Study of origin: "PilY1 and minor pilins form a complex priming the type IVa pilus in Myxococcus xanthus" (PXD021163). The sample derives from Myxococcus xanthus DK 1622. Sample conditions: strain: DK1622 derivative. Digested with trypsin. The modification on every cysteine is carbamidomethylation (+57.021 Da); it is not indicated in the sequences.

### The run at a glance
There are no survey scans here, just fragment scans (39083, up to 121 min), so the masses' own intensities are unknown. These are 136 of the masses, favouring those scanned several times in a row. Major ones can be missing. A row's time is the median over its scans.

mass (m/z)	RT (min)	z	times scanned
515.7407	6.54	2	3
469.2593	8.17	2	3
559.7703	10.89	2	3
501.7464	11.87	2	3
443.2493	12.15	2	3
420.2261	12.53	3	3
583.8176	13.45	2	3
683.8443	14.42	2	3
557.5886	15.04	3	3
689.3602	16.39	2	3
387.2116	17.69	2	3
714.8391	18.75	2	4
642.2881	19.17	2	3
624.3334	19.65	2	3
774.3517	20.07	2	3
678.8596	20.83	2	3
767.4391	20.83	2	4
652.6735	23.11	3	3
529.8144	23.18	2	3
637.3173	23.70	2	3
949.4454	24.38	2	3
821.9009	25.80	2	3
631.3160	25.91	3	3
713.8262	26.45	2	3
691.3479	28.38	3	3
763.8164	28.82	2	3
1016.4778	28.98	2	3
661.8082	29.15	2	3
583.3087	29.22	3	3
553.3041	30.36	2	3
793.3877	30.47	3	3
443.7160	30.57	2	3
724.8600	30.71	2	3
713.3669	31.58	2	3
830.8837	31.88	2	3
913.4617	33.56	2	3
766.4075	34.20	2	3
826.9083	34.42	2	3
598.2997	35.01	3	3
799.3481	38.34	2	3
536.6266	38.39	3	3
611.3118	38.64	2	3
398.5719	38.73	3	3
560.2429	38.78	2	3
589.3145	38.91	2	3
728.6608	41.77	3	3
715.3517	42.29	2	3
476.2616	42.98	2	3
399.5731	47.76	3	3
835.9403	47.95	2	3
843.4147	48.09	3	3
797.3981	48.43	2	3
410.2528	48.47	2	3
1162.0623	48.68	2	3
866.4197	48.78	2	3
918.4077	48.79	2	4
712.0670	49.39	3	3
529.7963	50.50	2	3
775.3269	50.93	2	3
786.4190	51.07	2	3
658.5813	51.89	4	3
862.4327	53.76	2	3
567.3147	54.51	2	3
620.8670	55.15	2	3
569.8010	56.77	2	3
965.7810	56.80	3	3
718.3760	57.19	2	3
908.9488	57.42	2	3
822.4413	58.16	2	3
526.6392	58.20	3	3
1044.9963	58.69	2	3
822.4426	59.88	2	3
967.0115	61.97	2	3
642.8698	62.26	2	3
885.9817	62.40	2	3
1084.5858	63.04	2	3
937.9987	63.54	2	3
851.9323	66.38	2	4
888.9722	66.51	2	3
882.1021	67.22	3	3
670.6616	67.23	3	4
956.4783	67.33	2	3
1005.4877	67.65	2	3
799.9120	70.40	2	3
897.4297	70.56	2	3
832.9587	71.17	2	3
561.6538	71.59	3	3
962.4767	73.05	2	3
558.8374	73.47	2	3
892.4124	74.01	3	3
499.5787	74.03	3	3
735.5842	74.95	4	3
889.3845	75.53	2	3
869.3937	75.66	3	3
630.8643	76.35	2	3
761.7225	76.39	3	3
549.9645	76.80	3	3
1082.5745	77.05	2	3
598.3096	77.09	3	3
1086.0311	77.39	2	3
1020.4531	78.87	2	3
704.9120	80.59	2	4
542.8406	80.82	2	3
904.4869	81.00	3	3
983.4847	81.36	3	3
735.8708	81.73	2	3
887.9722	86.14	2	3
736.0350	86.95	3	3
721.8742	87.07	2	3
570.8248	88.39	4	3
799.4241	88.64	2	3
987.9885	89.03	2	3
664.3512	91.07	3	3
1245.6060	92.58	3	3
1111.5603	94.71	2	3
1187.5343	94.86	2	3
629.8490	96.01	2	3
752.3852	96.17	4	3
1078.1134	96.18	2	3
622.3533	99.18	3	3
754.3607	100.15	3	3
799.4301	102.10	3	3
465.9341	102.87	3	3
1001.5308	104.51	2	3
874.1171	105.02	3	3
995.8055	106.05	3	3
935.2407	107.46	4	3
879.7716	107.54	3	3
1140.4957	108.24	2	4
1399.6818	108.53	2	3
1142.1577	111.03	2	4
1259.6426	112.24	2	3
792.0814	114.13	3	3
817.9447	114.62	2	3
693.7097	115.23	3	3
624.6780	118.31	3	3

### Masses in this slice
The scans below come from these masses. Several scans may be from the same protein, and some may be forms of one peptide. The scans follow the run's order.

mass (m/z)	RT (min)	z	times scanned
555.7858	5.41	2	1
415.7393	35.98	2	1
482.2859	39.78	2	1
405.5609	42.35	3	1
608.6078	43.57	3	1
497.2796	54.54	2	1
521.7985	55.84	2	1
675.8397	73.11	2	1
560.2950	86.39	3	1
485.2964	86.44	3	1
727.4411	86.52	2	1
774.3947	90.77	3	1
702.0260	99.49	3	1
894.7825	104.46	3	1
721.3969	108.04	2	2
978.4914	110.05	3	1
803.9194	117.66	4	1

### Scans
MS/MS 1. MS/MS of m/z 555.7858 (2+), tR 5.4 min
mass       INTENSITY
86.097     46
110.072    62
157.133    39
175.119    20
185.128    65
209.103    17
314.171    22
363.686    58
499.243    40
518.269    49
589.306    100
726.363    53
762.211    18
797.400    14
Peptide call: LAEAHASAGQR
P(correct): 0.99
Alternatives: n/a
Ions assigned: 175.119 y1, 518.269 y5, 589.306 y6, 726.363 y7, 363.686 y7++, 797.400 y8, 499.243 y10++, 185.128 b2, 314.171 b3, 157.133 a2, 209.103 int(AH), 86.097 immonium L/I, 110.072 immonium H

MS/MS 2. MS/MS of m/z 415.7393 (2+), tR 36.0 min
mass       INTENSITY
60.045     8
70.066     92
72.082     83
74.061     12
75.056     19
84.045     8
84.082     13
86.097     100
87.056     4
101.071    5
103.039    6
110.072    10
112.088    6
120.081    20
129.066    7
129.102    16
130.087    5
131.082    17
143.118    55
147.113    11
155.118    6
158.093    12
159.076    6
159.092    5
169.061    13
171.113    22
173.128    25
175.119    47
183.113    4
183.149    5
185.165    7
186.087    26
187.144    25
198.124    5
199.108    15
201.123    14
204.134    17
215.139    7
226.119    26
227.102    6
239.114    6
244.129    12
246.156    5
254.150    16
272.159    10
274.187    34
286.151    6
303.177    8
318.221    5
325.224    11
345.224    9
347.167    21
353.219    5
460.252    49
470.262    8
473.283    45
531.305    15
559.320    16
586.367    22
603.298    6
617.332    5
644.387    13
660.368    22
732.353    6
Peptide call: GLTVLGDR
P(correct): 0.99
Alternatives: n/a
Ions assigned: 175.119 y1, 347.167 y3, 460.252 y4, 559.320 y5, 660.368 y6, 171.113 b2, 272.159 b3, 158.093 y1-NH3, 254.150 b3-H2O, 353.219 b4-H2O, 143.118 a2, 72.082 immonium V, 74.061 immonium T, 86.097 immonium L/I, 112.088 immonium R-NH3

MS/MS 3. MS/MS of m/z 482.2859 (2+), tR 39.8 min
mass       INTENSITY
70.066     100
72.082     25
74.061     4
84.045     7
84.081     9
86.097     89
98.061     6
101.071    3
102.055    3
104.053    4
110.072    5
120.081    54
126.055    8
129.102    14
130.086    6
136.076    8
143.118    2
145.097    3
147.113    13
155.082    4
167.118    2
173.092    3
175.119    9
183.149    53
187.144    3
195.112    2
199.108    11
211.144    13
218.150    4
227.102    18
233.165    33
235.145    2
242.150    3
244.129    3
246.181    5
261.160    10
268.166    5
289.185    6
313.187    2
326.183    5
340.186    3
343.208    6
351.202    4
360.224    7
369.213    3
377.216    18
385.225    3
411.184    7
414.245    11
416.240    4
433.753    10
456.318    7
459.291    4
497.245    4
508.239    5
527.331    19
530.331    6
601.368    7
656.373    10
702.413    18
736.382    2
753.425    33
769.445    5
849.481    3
Peptide call: PIPEIAPAR
P(correct): 0.99
Alternatives: n/a
Ions assigned: 175.119 y1, 343.208 y3, 414.245 y4, 527.331 y5, 656.373 y6, 753.425 y7, 377.216 y7++, 211.144 b2, 326.183 y3-NH3, 849.481 y8-NH3, 183.149 a2, 199.108 int(PE-CO), 227.102 int(PE), 340.186 int(IPE), 70.066 immonium P, 84.045 immonium E-H2O, 86.097 immonium L/I, 102.055 immonium E

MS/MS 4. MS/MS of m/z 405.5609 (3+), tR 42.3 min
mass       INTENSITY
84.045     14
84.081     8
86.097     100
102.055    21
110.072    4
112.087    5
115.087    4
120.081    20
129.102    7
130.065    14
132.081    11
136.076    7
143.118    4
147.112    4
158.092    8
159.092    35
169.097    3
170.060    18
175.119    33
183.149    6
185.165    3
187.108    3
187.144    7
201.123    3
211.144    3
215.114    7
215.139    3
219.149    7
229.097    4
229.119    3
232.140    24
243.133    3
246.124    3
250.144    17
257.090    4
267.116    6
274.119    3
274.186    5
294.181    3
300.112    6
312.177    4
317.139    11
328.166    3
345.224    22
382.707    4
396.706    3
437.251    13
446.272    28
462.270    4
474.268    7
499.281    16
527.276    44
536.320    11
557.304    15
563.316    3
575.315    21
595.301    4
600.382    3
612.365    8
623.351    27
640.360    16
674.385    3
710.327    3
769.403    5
Peptide call: CRPLLETLGR
P(correct): 0.99
Alternatives: n/a
Ions assigned: 175.119 y1, 232.140 y2, 345.224 y3, 446.272 y4, 575.315 y5, 317.139 b2, 527.276 b4, 640.360 b5, 769.403 b6, 158.092 y1-NH3, 215.114 y2-NH3, 557.304 y5-H2O, 300.112 b2-NH3, 499.281 a4, 612.365 a5, 183.149 int(PL-CO), 187.144 int(TL-CO), 211.144 int(PL), 215.139 int(TL), 243.133 int(LE), 84.045 immonium E-H2O, 86.097 immonium L/I, 102.055 immonium E, 112.087 immonium R-NH3

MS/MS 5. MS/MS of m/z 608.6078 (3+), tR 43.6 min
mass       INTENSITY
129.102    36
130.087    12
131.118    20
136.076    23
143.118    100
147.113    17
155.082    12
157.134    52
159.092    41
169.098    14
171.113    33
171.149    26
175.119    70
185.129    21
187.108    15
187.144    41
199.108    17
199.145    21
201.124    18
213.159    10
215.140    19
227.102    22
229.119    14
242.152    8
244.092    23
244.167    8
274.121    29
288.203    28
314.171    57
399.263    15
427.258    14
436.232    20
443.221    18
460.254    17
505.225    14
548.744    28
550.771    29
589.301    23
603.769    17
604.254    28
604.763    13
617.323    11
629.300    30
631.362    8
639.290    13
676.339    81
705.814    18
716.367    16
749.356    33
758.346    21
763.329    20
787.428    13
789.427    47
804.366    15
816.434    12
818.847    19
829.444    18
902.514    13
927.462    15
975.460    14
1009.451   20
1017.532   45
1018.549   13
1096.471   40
Peptide call: GLQDWQSGGHEWHMR
P(correct): 0.99
Alternatives: n/a
Ions assigned: 175.119 y1, 443.221 y3, 629.300 y4, 758.346 y5, 1009.451 y8, 505.225 y8++, 1096.471 y9, 548.744 y9++, 705.814 y11++, 763.329 y12++, 171.113 b2, 603.769 y10-H2O++, 604.254 y10-NH3++, 818.847 y13-NH3++, 143.118 a2, 159.092 immonium W

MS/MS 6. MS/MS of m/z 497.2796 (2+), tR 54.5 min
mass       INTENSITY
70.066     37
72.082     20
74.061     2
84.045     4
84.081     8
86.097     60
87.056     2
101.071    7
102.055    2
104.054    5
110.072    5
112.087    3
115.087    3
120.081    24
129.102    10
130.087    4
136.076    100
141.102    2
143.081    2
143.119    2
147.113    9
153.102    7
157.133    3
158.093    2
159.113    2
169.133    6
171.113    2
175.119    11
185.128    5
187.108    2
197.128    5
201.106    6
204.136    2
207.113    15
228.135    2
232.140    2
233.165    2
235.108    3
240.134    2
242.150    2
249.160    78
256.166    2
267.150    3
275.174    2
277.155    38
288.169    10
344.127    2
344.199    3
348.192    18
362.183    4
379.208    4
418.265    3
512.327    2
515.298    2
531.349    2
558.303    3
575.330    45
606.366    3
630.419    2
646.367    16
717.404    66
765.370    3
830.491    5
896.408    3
Peptide call: YLAAPVFGR
P(correct): 0.99
Alternatives: n/a
Ions assigned: 175.119 y1, 232.140 y2, 379.208 y3, 575.330 y5, 288.169 y5++, 646.367 y6, 717.404 y7, 830.491 y8, 277.155 b2, 348.192 b3, 158.093 y1-NH3, 362.183 y3-NH3, 558.303 y5-NH3, 249.160 a2, 115.087 int(AA-CO), 143.081 int(AA), 157.133 int(LA-CO), 169.133 int(PV-CO), 185.128 int(LA), 197.128 int(PV), 240.134 int(AAP), 256.166 int(LAA), 344.199 int(PVF), 70.066 immonium P, 72.082 immonium V, 86.097 immonium L/I, 112.087 immonium R-NH3, 120.081 immonium F, 136.076 immonium Y

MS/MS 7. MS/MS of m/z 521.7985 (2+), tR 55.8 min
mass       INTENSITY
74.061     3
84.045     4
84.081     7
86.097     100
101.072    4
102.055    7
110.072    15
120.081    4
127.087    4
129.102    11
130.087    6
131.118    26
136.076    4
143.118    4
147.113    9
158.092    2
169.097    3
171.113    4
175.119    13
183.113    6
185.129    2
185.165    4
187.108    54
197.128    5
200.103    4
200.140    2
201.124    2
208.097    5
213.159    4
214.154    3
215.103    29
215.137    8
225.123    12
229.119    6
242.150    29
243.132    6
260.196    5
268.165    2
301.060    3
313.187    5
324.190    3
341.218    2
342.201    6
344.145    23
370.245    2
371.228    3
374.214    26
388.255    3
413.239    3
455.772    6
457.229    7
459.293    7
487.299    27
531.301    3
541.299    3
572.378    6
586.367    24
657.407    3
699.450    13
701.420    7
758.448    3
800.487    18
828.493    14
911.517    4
Peptide call: DVELVLGAAR
P(correct): 0.99
Alternatives: n/a
Ions assigned: 175.119 y1, 374.214 y4, 487.299 y5, 586.367 y6, 699.450 y7, 828.493 y8, 215.103 b2, 344.145 b3, 457.229 b4, 158.092 y1-NH3, 455.772 y9-NH3++, 187.108 a2, 143.118 int(LG-CO), 171.113 int(LG), 185.165 int(LV-CO), 200.103 int(GAA), 201.124 int(VE-CO), 213.159 int(LV), 215.137 int(EL-CO), 225.123 int(EL-H2O), 229.119 int(VE), 243.132 int(EL), 313.187 int(LGAA), 324.190 int(VEL-H2O), 342.201 int(VEL), 84.045 immonium E-H2O, 86.097 immonium L/I, 102.055 immonium E
Looks chimeric with: LQVELAQLK, charge 2, m/z 521.32; its peaks: 147.113 y1, 242.150 b2, 260.196 y2, 341.218 b3, 388.255 y3, 459.293 y4, 572.378 y5, 701.420 y6, 800.487 y7

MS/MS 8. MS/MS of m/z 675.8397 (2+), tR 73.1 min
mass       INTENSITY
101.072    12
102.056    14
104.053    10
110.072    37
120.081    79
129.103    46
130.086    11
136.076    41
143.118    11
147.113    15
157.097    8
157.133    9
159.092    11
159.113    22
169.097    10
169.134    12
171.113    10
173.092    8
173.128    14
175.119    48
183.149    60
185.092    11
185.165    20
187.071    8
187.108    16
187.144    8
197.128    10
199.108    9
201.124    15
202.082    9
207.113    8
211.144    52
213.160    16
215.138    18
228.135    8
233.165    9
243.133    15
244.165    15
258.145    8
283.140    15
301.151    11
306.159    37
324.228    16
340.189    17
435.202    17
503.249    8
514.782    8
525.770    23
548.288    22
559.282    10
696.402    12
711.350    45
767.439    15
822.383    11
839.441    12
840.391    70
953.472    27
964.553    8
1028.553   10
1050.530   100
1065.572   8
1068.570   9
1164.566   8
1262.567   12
Peptide call: VSNPIEYIEMR
P(correct): 0.99
Alternatives: n/a
Ions assigned: 175.119 y1, 306.159 y2, 435.202 y3, 548.288 y4, 711.350 y5, 840.391 y6, 953.472 y7, 1050.530 y8, 525.770 y8++, 1164.566 y9, 187.108 b2, 301.151 b3, 822.383 y6-H2O, 169.097 b2-H2O, 283.140 b3-H2O, 159.113 a2, 183.149 int(PI-CO), 202.082 int(SN), 211.144 int(PI), 215.138 int(IE-CO), 243.133 int(IE), 340.189 int(PIE), 503.249 int(PIEY), 102.056 immonium E, 104.053 immonium M, 136.076 immonium Y

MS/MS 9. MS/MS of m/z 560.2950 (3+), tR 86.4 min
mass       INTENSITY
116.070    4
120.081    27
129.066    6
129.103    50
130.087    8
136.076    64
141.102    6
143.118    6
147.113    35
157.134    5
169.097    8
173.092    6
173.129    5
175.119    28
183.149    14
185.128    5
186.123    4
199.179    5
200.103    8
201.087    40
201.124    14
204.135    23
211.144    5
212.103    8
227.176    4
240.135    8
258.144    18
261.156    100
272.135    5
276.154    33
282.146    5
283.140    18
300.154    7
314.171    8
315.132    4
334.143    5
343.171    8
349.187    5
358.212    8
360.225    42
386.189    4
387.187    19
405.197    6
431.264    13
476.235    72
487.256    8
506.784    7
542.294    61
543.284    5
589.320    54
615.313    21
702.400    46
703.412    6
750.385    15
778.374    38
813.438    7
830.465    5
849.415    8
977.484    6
Peptide call: APIFEGYAQLIAEEK
P(correct): 0.99
Alternatives: n/a
Ions assigned: 147.113 y1, 276.154 y2, 405.197 y3, 476.235 y4, 589.320 y5, 702.400 y6, 830.465 y7, 169.097 b2, 615.313 b6, 778.374 b7, 849.415 b8, 977.484 b9, 129.103 y1-H2O, 130.087 y1-NH3, 258.144 y2-H2O, 387.187 y3-H2O, 813.438 y7-NH3, 141.102 a2, 750.385 a7, 157.134 int(IA-CO), 173.092 int(AE-CO), 183.149 int(PI-CO), 185.128 int(IA), 199.179 int(LI-CO), 200.103 int(AQ), 201.087 int(AE), 211.144 int(PI), 227.176 int(LI), 314.171 int(IAE), 358.212 int(PIF), 487.256 int(PIFE), 120.081 immonium F, 136.076 immonium Y

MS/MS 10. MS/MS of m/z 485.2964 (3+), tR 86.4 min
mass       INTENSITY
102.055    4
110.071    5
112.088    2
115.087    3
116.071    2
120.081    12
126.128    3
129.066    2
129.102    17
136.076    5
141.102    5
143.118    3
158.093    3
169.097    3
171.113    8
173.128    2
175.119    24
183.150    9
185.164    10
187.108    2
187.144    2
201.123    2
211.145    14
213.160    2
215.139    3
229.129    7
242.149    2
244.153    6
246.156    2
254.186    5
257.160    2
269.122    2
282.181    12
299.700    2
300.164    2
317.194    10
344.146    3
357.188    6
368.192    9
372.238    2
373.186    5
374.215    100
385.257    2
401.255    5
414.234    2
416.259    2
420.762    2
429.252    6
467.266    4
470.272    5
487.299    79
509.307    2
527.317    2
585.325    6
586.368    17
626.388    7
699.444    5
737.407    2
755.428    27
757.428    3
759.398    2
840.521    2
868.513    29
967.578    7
Relative to scan 7, this peptide measures about 411.28 Da heavier. Recurring here: scan 7's y1, y4, y5, y6 and y7. Moved by the same mass: that scan's b2 to 626.388 (b6 here), b3 to 755.428 (b7 here), b4 to 868.513 (b8 here).
Peptide call: LGLKDVELVLGAAR
P(correct): 0.99
Alternatives: n/a
Ions assigned: 175.119 y1, 246.156 y2, 317.194 y3, 374.215 y4, 487.299 y5, 244.153 y5++, 586.368 y6, 699.444 y7, 171.113 b2, 527.317 b5, 626.388 b6, 755.428 b7, 868.513 b8, 967.578 b9, 158.093 y1-NH3, 229.129 y2-NH3, 300.164 y3-NH3, 357.188 y4-NH3, 470.272 y5-NH3, 509.307 b5-H2O, 143.118 a2, 840.521 a8, 129.066 int(GA), 185.164 int(LV-CO), 213.160 int(LV), 242.149 int(LGA), 344.146 int(DVE), 414.234 int(GLKD), 102.055 immonium E, 112.088 immonium R-NH3

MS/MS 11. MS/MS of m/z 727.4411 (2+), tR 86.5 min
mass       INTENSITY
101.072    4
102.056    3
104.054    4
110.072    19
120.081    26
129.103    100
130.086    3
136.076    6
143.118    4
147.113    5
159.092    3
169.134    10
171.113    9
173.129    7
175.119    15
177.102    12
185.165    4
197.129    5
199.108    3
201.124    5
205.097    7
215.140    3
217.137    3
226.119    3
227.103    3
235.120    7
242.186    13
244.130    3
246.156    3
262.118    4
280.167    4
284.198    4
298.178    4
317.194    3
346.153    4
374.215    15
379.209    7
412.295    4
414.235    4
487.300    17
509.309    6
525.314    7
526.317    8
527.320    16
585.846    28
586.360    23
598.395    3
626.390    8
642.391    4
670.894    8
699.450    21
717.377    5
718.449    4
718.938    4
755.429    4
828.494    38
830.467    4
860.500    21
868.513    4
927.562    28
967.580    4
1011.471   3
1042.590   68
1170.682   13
Same neutral mass as scan 10, in a different charge state and at about the same time. Recurring here: scan 10's b9, y1, y2, y3, y4, y5, y6 and y7.
Peptide call: LGLKDVELVLGAAR
P(correct): 0.99
Alternatives: n/a
Ions assigned: 175.119 y1, 246.156 y2, 317.194 y3, 374.215 y4, 487.300 y5, 586.360 y6, 699.450 y7, 828.494 y8, 927.562 y9, 1042.590 y10, 1170.682 y11, 585.846 y11++, 642.391 y12++, 670.894 y13++, 171.113 b2, 284.198 b3, 412.295 b4, 527.320 b5, 626.390 b6, 755.429 b7, 868.513 b8, 967.580 b9, 509.309 b5-H2O, 143.118 a2, 598.395 a6, 242.186 int(LK), 244.130 int(KD), 414.235 int(GLKD), 102.056 immonium E

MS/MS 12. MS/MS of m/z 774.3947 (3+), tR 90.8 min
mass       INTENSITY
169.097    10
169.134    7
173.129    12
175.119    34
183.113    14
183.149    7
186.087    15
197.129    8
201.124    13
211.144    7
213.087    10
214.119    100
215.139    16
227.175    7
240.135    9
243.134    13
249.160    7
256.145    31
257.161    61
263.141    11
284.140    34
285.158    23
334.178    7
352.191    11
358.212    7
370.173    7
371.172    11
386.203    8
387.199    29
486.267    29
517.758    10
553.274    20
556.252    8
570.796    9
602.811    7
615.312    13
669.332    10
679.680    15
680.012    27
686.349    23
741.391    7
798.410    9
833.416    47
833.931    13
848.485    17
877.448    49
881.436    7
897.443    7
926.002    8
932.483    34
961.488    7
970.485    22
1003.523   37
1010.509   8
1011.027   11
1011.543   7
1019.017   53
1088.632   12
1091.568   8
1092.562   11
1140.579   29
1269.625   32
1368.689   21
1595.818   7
Peptide call: VGGAPWSANLVEHAVFAEVPDR
P(correct): 0.99
Alternatives: n/a
Ions assigned: 175.119 y1, 387.199 y3, 486.267 y4, 615.312 y5, 686.349 y6, 833.416 y7, 932.483 y8, 1003.523 y9, 1140.579 y10, 570.796 y10++, 1269.625 y11, 1368.689 y12, 741.391 y13++, 1595.818 y14, 798.410 y14++, 833.931 y15++, 877.448 y16++, 970.485 y17++, 1019.017 y18++, 214.119 b3, 285.158 b4, 370.173 y3-NH3, 961.488 y17-H2O++, 1010.509 y18-NH3++, 257.161 a4, 169.097 int(AP), 169.134 int(VP-CO), 186.087 int(AN), 197.129 int(VP), 213.087 int(PD), 256.145 int(PW-CO), 284.140 int(PW), 371.172 int(PWS), 386.203 int(SANL), 556.252 int(PWSAN), 669.332 int(PWSANL)

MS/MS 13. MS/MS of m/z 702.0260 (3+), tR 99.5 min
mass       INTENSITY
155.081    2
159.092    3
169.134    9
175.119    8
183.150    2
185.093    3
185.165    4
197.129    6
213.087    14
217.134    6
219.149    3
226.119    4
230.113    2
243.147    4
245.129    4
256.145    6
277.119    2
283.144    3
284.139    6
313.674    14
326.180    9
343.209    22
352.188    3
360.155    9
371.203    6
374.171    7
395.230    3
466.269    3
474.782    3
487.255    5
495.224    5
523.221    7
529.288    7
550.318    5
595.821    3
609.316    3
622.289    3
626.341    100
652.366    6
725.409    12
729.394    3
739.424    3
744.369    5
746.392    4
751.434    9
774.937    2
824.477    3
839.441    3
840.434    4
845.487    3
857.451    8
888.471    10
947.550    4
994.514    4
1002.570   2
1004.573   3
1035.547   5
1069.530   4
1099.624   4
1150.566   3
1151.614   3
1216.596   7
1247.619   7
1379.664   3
Peptide call: NKQPFELPDFYVPWPAR
P(correct): 0.99
Alternatives: n/a
Ions assigned: 175.119 y1, 343.209 y3, 529.288 y4, 626.341 y5, 313.674 y5++, 725.409 y6, 888.471 y7, 1035.547 y8, 1150.566 y9, 1247.619 y10, 243.147 b2, 371.203 b3, 744.369 b6, 857.451 b7, 1069.530 b9, 1216.596 b10, 1379.664 b11, 326.180 y3-NH3, 609.316 y5-NH3, 226.119 b2-NH3, 839.441 b7-H2O, 169.134 int(VP-CO), 185.093 int(PD-CO), 197.129 int(VP), 213.087 int(PD), 217.134 int(PF-CO), 245.129 int(PF), 256.145 int(PW-CO), 277.119 int(FE), 284.139 int(PW), 360.155 int(PDF), 374.171 int(PFE), 487.255 int(PFEL), 523.221 int(PDFY), 622.289 int(PDFYV), 159.092 immonium W

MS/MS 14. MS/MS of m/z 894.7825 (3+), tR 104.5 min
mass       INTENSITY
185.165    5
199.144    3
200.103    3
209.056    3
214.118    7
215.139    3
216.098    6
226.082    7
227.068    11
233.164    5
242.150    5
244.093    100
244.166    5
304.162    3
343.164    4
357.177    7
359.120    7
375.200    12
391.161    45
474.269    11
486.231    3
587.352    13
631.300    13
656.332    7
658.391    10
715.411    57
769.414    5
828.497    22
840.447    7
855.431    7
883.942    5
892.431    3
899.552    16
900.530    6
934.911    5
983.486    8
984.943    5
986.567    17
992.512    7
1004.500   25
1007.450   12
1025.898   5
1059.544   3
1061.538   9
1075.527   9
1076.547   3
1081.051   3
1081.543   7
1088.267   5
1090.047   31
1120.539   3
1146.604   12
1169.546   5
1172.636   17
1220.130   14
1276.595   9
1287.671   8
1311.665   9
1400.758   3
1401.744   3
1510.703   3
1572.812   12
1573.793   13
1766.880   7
Peptide call: DQFLGGVAQGHGDLDWSALGALVAER
P(correct): 0.99
Alternatives: n/a
Ions assigned: 304.162 y2, 375.200 y3, 474.269 y4, 587.352 y5, 658.391 y6, 715.411 y7, 828.497 y8, 986.567 y10, 1172.636 y11, 1287.671 y12, 1400.758 y13, 1572.812 y15, 855.431 y16++, 1766.880 y17, 883.942 y17++, 983.486 y19++, 1061.538 y21++, 1090.047 y22++, 1146.604 y23++, 1220.130 y24++, 244.093 b2, 391.161 b3, 1510.703 b15, 1081.051 y22-H2O++, 1081.543 y22-NH3++, 226.082 b2-H2O, 227.068 b2-NH3, 486.231 b4-H2O, 216.098 a2, 200.103 int(AQ), 214.118 int(GGV), 242.150 int(ALG)

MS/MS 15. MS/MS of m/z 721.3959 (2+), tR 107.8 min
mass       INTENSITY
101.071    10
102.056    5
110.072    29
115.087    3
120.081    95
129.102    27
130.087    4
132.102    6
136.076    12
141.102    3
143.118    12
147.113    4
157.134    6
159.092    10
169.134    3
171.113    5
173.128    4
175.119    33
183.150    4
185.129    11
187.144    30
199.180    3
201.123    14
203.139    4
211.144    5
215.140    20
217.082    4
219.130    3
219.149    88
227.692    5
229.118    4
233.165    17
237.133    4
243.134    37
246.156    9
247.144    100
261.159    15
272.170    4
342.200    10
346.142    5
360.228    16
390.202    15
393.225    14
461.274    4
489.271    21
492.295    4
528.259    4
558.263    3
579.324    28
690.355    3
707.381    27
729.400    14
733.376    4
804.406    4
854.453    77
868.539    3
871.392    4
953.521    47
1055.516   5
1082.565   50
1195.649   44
Peptide call: VFLEVFQSVFAR
P(correct): 0.99
Alternatives: n/a
Ions assigned: 175.119 y1, 246.156 y2, 393.225 y3, 492.295 y4, 579.324 y5, 707.381 y6, 854.453 y7, 953.521 y8, 1082.565 y9, 1195.649 y10, 247.144 b2, 360.228 b3, 489.271 b4, 690.355 y6-NH3, 219.149 a2, 461.274 a4, 201.123 int(EV-CO), 215.140 int(LE-CO), 229.118 int(EV), 233.165 int(FL-CO), 243.134 int(LE), 261.159 int(FL), 390.202 int(FLE), 101.071 immonium Q, 102.056 immonium E, 120.081 immonium F

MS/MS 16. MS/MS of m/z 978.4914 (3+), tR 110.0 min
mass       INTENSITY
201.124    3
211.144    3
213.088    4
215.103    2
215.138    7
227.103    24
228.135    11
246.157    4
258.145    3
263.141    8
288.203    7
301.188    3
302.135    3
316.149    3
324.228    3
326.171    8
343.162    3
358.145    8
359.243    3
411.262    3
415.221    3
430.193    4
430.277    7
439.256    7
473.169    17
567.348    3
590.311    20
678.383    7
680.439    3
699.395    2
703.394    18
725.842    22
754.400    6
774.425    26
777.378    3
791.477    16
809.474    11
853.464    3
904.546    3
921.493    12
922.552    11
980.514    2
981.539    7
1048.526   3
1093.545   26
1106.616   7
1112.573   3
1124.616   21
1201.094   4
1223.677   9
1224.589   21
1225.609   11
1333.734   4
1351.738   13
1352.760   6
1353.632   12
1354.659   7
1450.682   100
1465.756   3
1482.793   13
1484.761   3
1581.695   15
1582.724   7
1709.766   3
Peptide call: none found

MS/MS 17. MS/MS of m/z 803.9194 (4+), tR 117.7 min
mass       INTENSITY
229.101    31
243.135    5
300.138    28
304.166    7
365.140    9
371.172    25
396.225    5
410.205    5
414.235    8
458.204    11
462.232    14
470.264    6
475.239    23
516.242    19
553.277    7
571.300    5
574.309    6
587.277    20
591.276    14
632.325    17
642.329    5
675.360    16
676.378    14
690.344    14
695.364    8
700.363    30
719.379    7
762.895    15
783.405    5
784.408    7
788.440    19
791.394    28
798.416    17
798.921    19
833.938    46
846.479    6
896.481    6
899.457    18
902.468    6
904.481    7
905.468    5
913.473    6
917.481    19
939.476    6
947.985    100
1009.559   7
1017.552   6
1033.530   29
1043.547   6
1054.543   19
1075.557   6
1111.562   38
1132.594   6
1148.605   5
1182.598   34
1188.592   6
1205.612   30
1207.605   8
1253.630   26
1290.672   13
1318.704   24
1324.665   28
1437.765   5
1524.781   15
Peptide call: MKVGFIGLGNMGLPMAASLAAAGHELTVWNR
P(correct): 0.99
Alternatives: n/a
Ions assigned: 475.239 y3, 574.309 y4, 675.360 y5, 788.440 y6, 917.481 y7, 1054.543 y8, 1111.562 y9, 1182.598 y10, 1253.630 y11, 1324.665 y12, 1437.765 y13, 719.379 y13++, 1524.781 y14, 762.895 y14++, 798.416 y15++, 833.938 y16++, 899.457 y17++, 947.985 y18++, 632.325 y18+++, 676.378 b6, 846.479 b8, 1017.552 b10, 1148.605 b11, 1205.612 b12, 1318.704 b13, 913.473 b28+++, 939.476 y18-NH3++, 1188.592 b12-NH3, 229.101 int(PM), 243.135 int(EL), 300.138 int(PMA), 304.166 int(VGF), 371.172 int(PMAA), 458.204 int(PMAAS), 798.921 y15++ isotope

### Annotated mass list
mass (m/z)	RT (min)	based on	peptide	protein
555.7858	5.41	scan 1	LAEAHASAGQR	3-hydroxyisobutyrate dehydrogenase family protein (Q1D363)
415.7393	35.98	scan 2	GLTVLGDR	3-hydroxyisobutyrate dehydrogenase family protein (Q1D363)
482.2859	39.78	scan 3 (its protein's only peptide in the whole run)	PIPEIAPAR	Rhodanese domain-containing protein (Q1D967) (rests on one peptide)
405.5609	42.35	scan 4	CRPLLETLGR	3-hydroxyisobutyrate dehydrogenase family protein (Q1D363)
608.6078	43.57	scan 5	GLQDWQSGGHEWHMR	Terpene synthase (Q1CYZ7)
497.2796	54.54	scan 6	YLAAPVFGR	3-hydroxyisobutyrate dehydrogenase family protein (Q1D363)
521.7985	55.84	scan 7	DVELVLGAAR	3-hydroxyisobutyrate dehydrogenase family protein (Q1D363)
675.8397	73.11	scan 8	VSNPIEYIEMR	Terpene synthase (Q1CYZ7)
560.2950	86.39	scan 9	APIFEGYAQLIAEEK	3-hydroxyisobutyrate dehydrogenase family protein (Q1D363)
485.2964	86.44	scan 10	LGLKDVELVLGAAR	3-hydroxyisobutyrate dehydrogenase family protein (Q1D363)
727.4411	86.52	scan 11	LGLKDVELVLGAAR	3-hydroxyisobutyrate dehydrogenase family protein (Q1D363)
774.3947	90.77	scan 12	VGGAPWSANLVEHAVFAEVPDR	Terpene synthase (Q1CYZ7)
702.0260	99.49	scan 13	NKQPFELPDFYVPWPAR	Terpene synthase (Q1CYZ7)
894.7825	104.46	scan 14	DQFLGGVAQGHGDLDWSALGALVAER	3-hydroxyisobutyrate dehydrogenase family protein (Q1D363)
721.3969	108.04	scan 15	VFLEVFQSVFAR	3-hydroxyisobutyrate dehydrogenase family protein (Q1D363)
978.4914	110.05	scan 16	unlabelled	-
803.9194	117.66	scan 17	MKVGFIGLGNMGLPMAASLAAAGHELTVWNR	3-hydroxyisobutyrate dehydrogenase family protein (Q1D363)

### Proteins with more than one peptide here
- Scans 1, 2, 4, 6, 7, 9, 10, 11, 14, 15 and 17: 10 peptides of 3-hydroxyisobutyrate dehydrogenase family protein (MXAN_4748, Q1D363). These scans cover residues 1-31, 104-123, 146-163, 201-227, 237-250 and 264-289 of its 296 residues.
- Scans 5, 8, 12 and 13: 4 peptides of Terpene synthase (MXAN_6247, Q1CYZ7). These scans cover residues 6-22, 184-194, 197-218 and 319-333 of its 755 residues.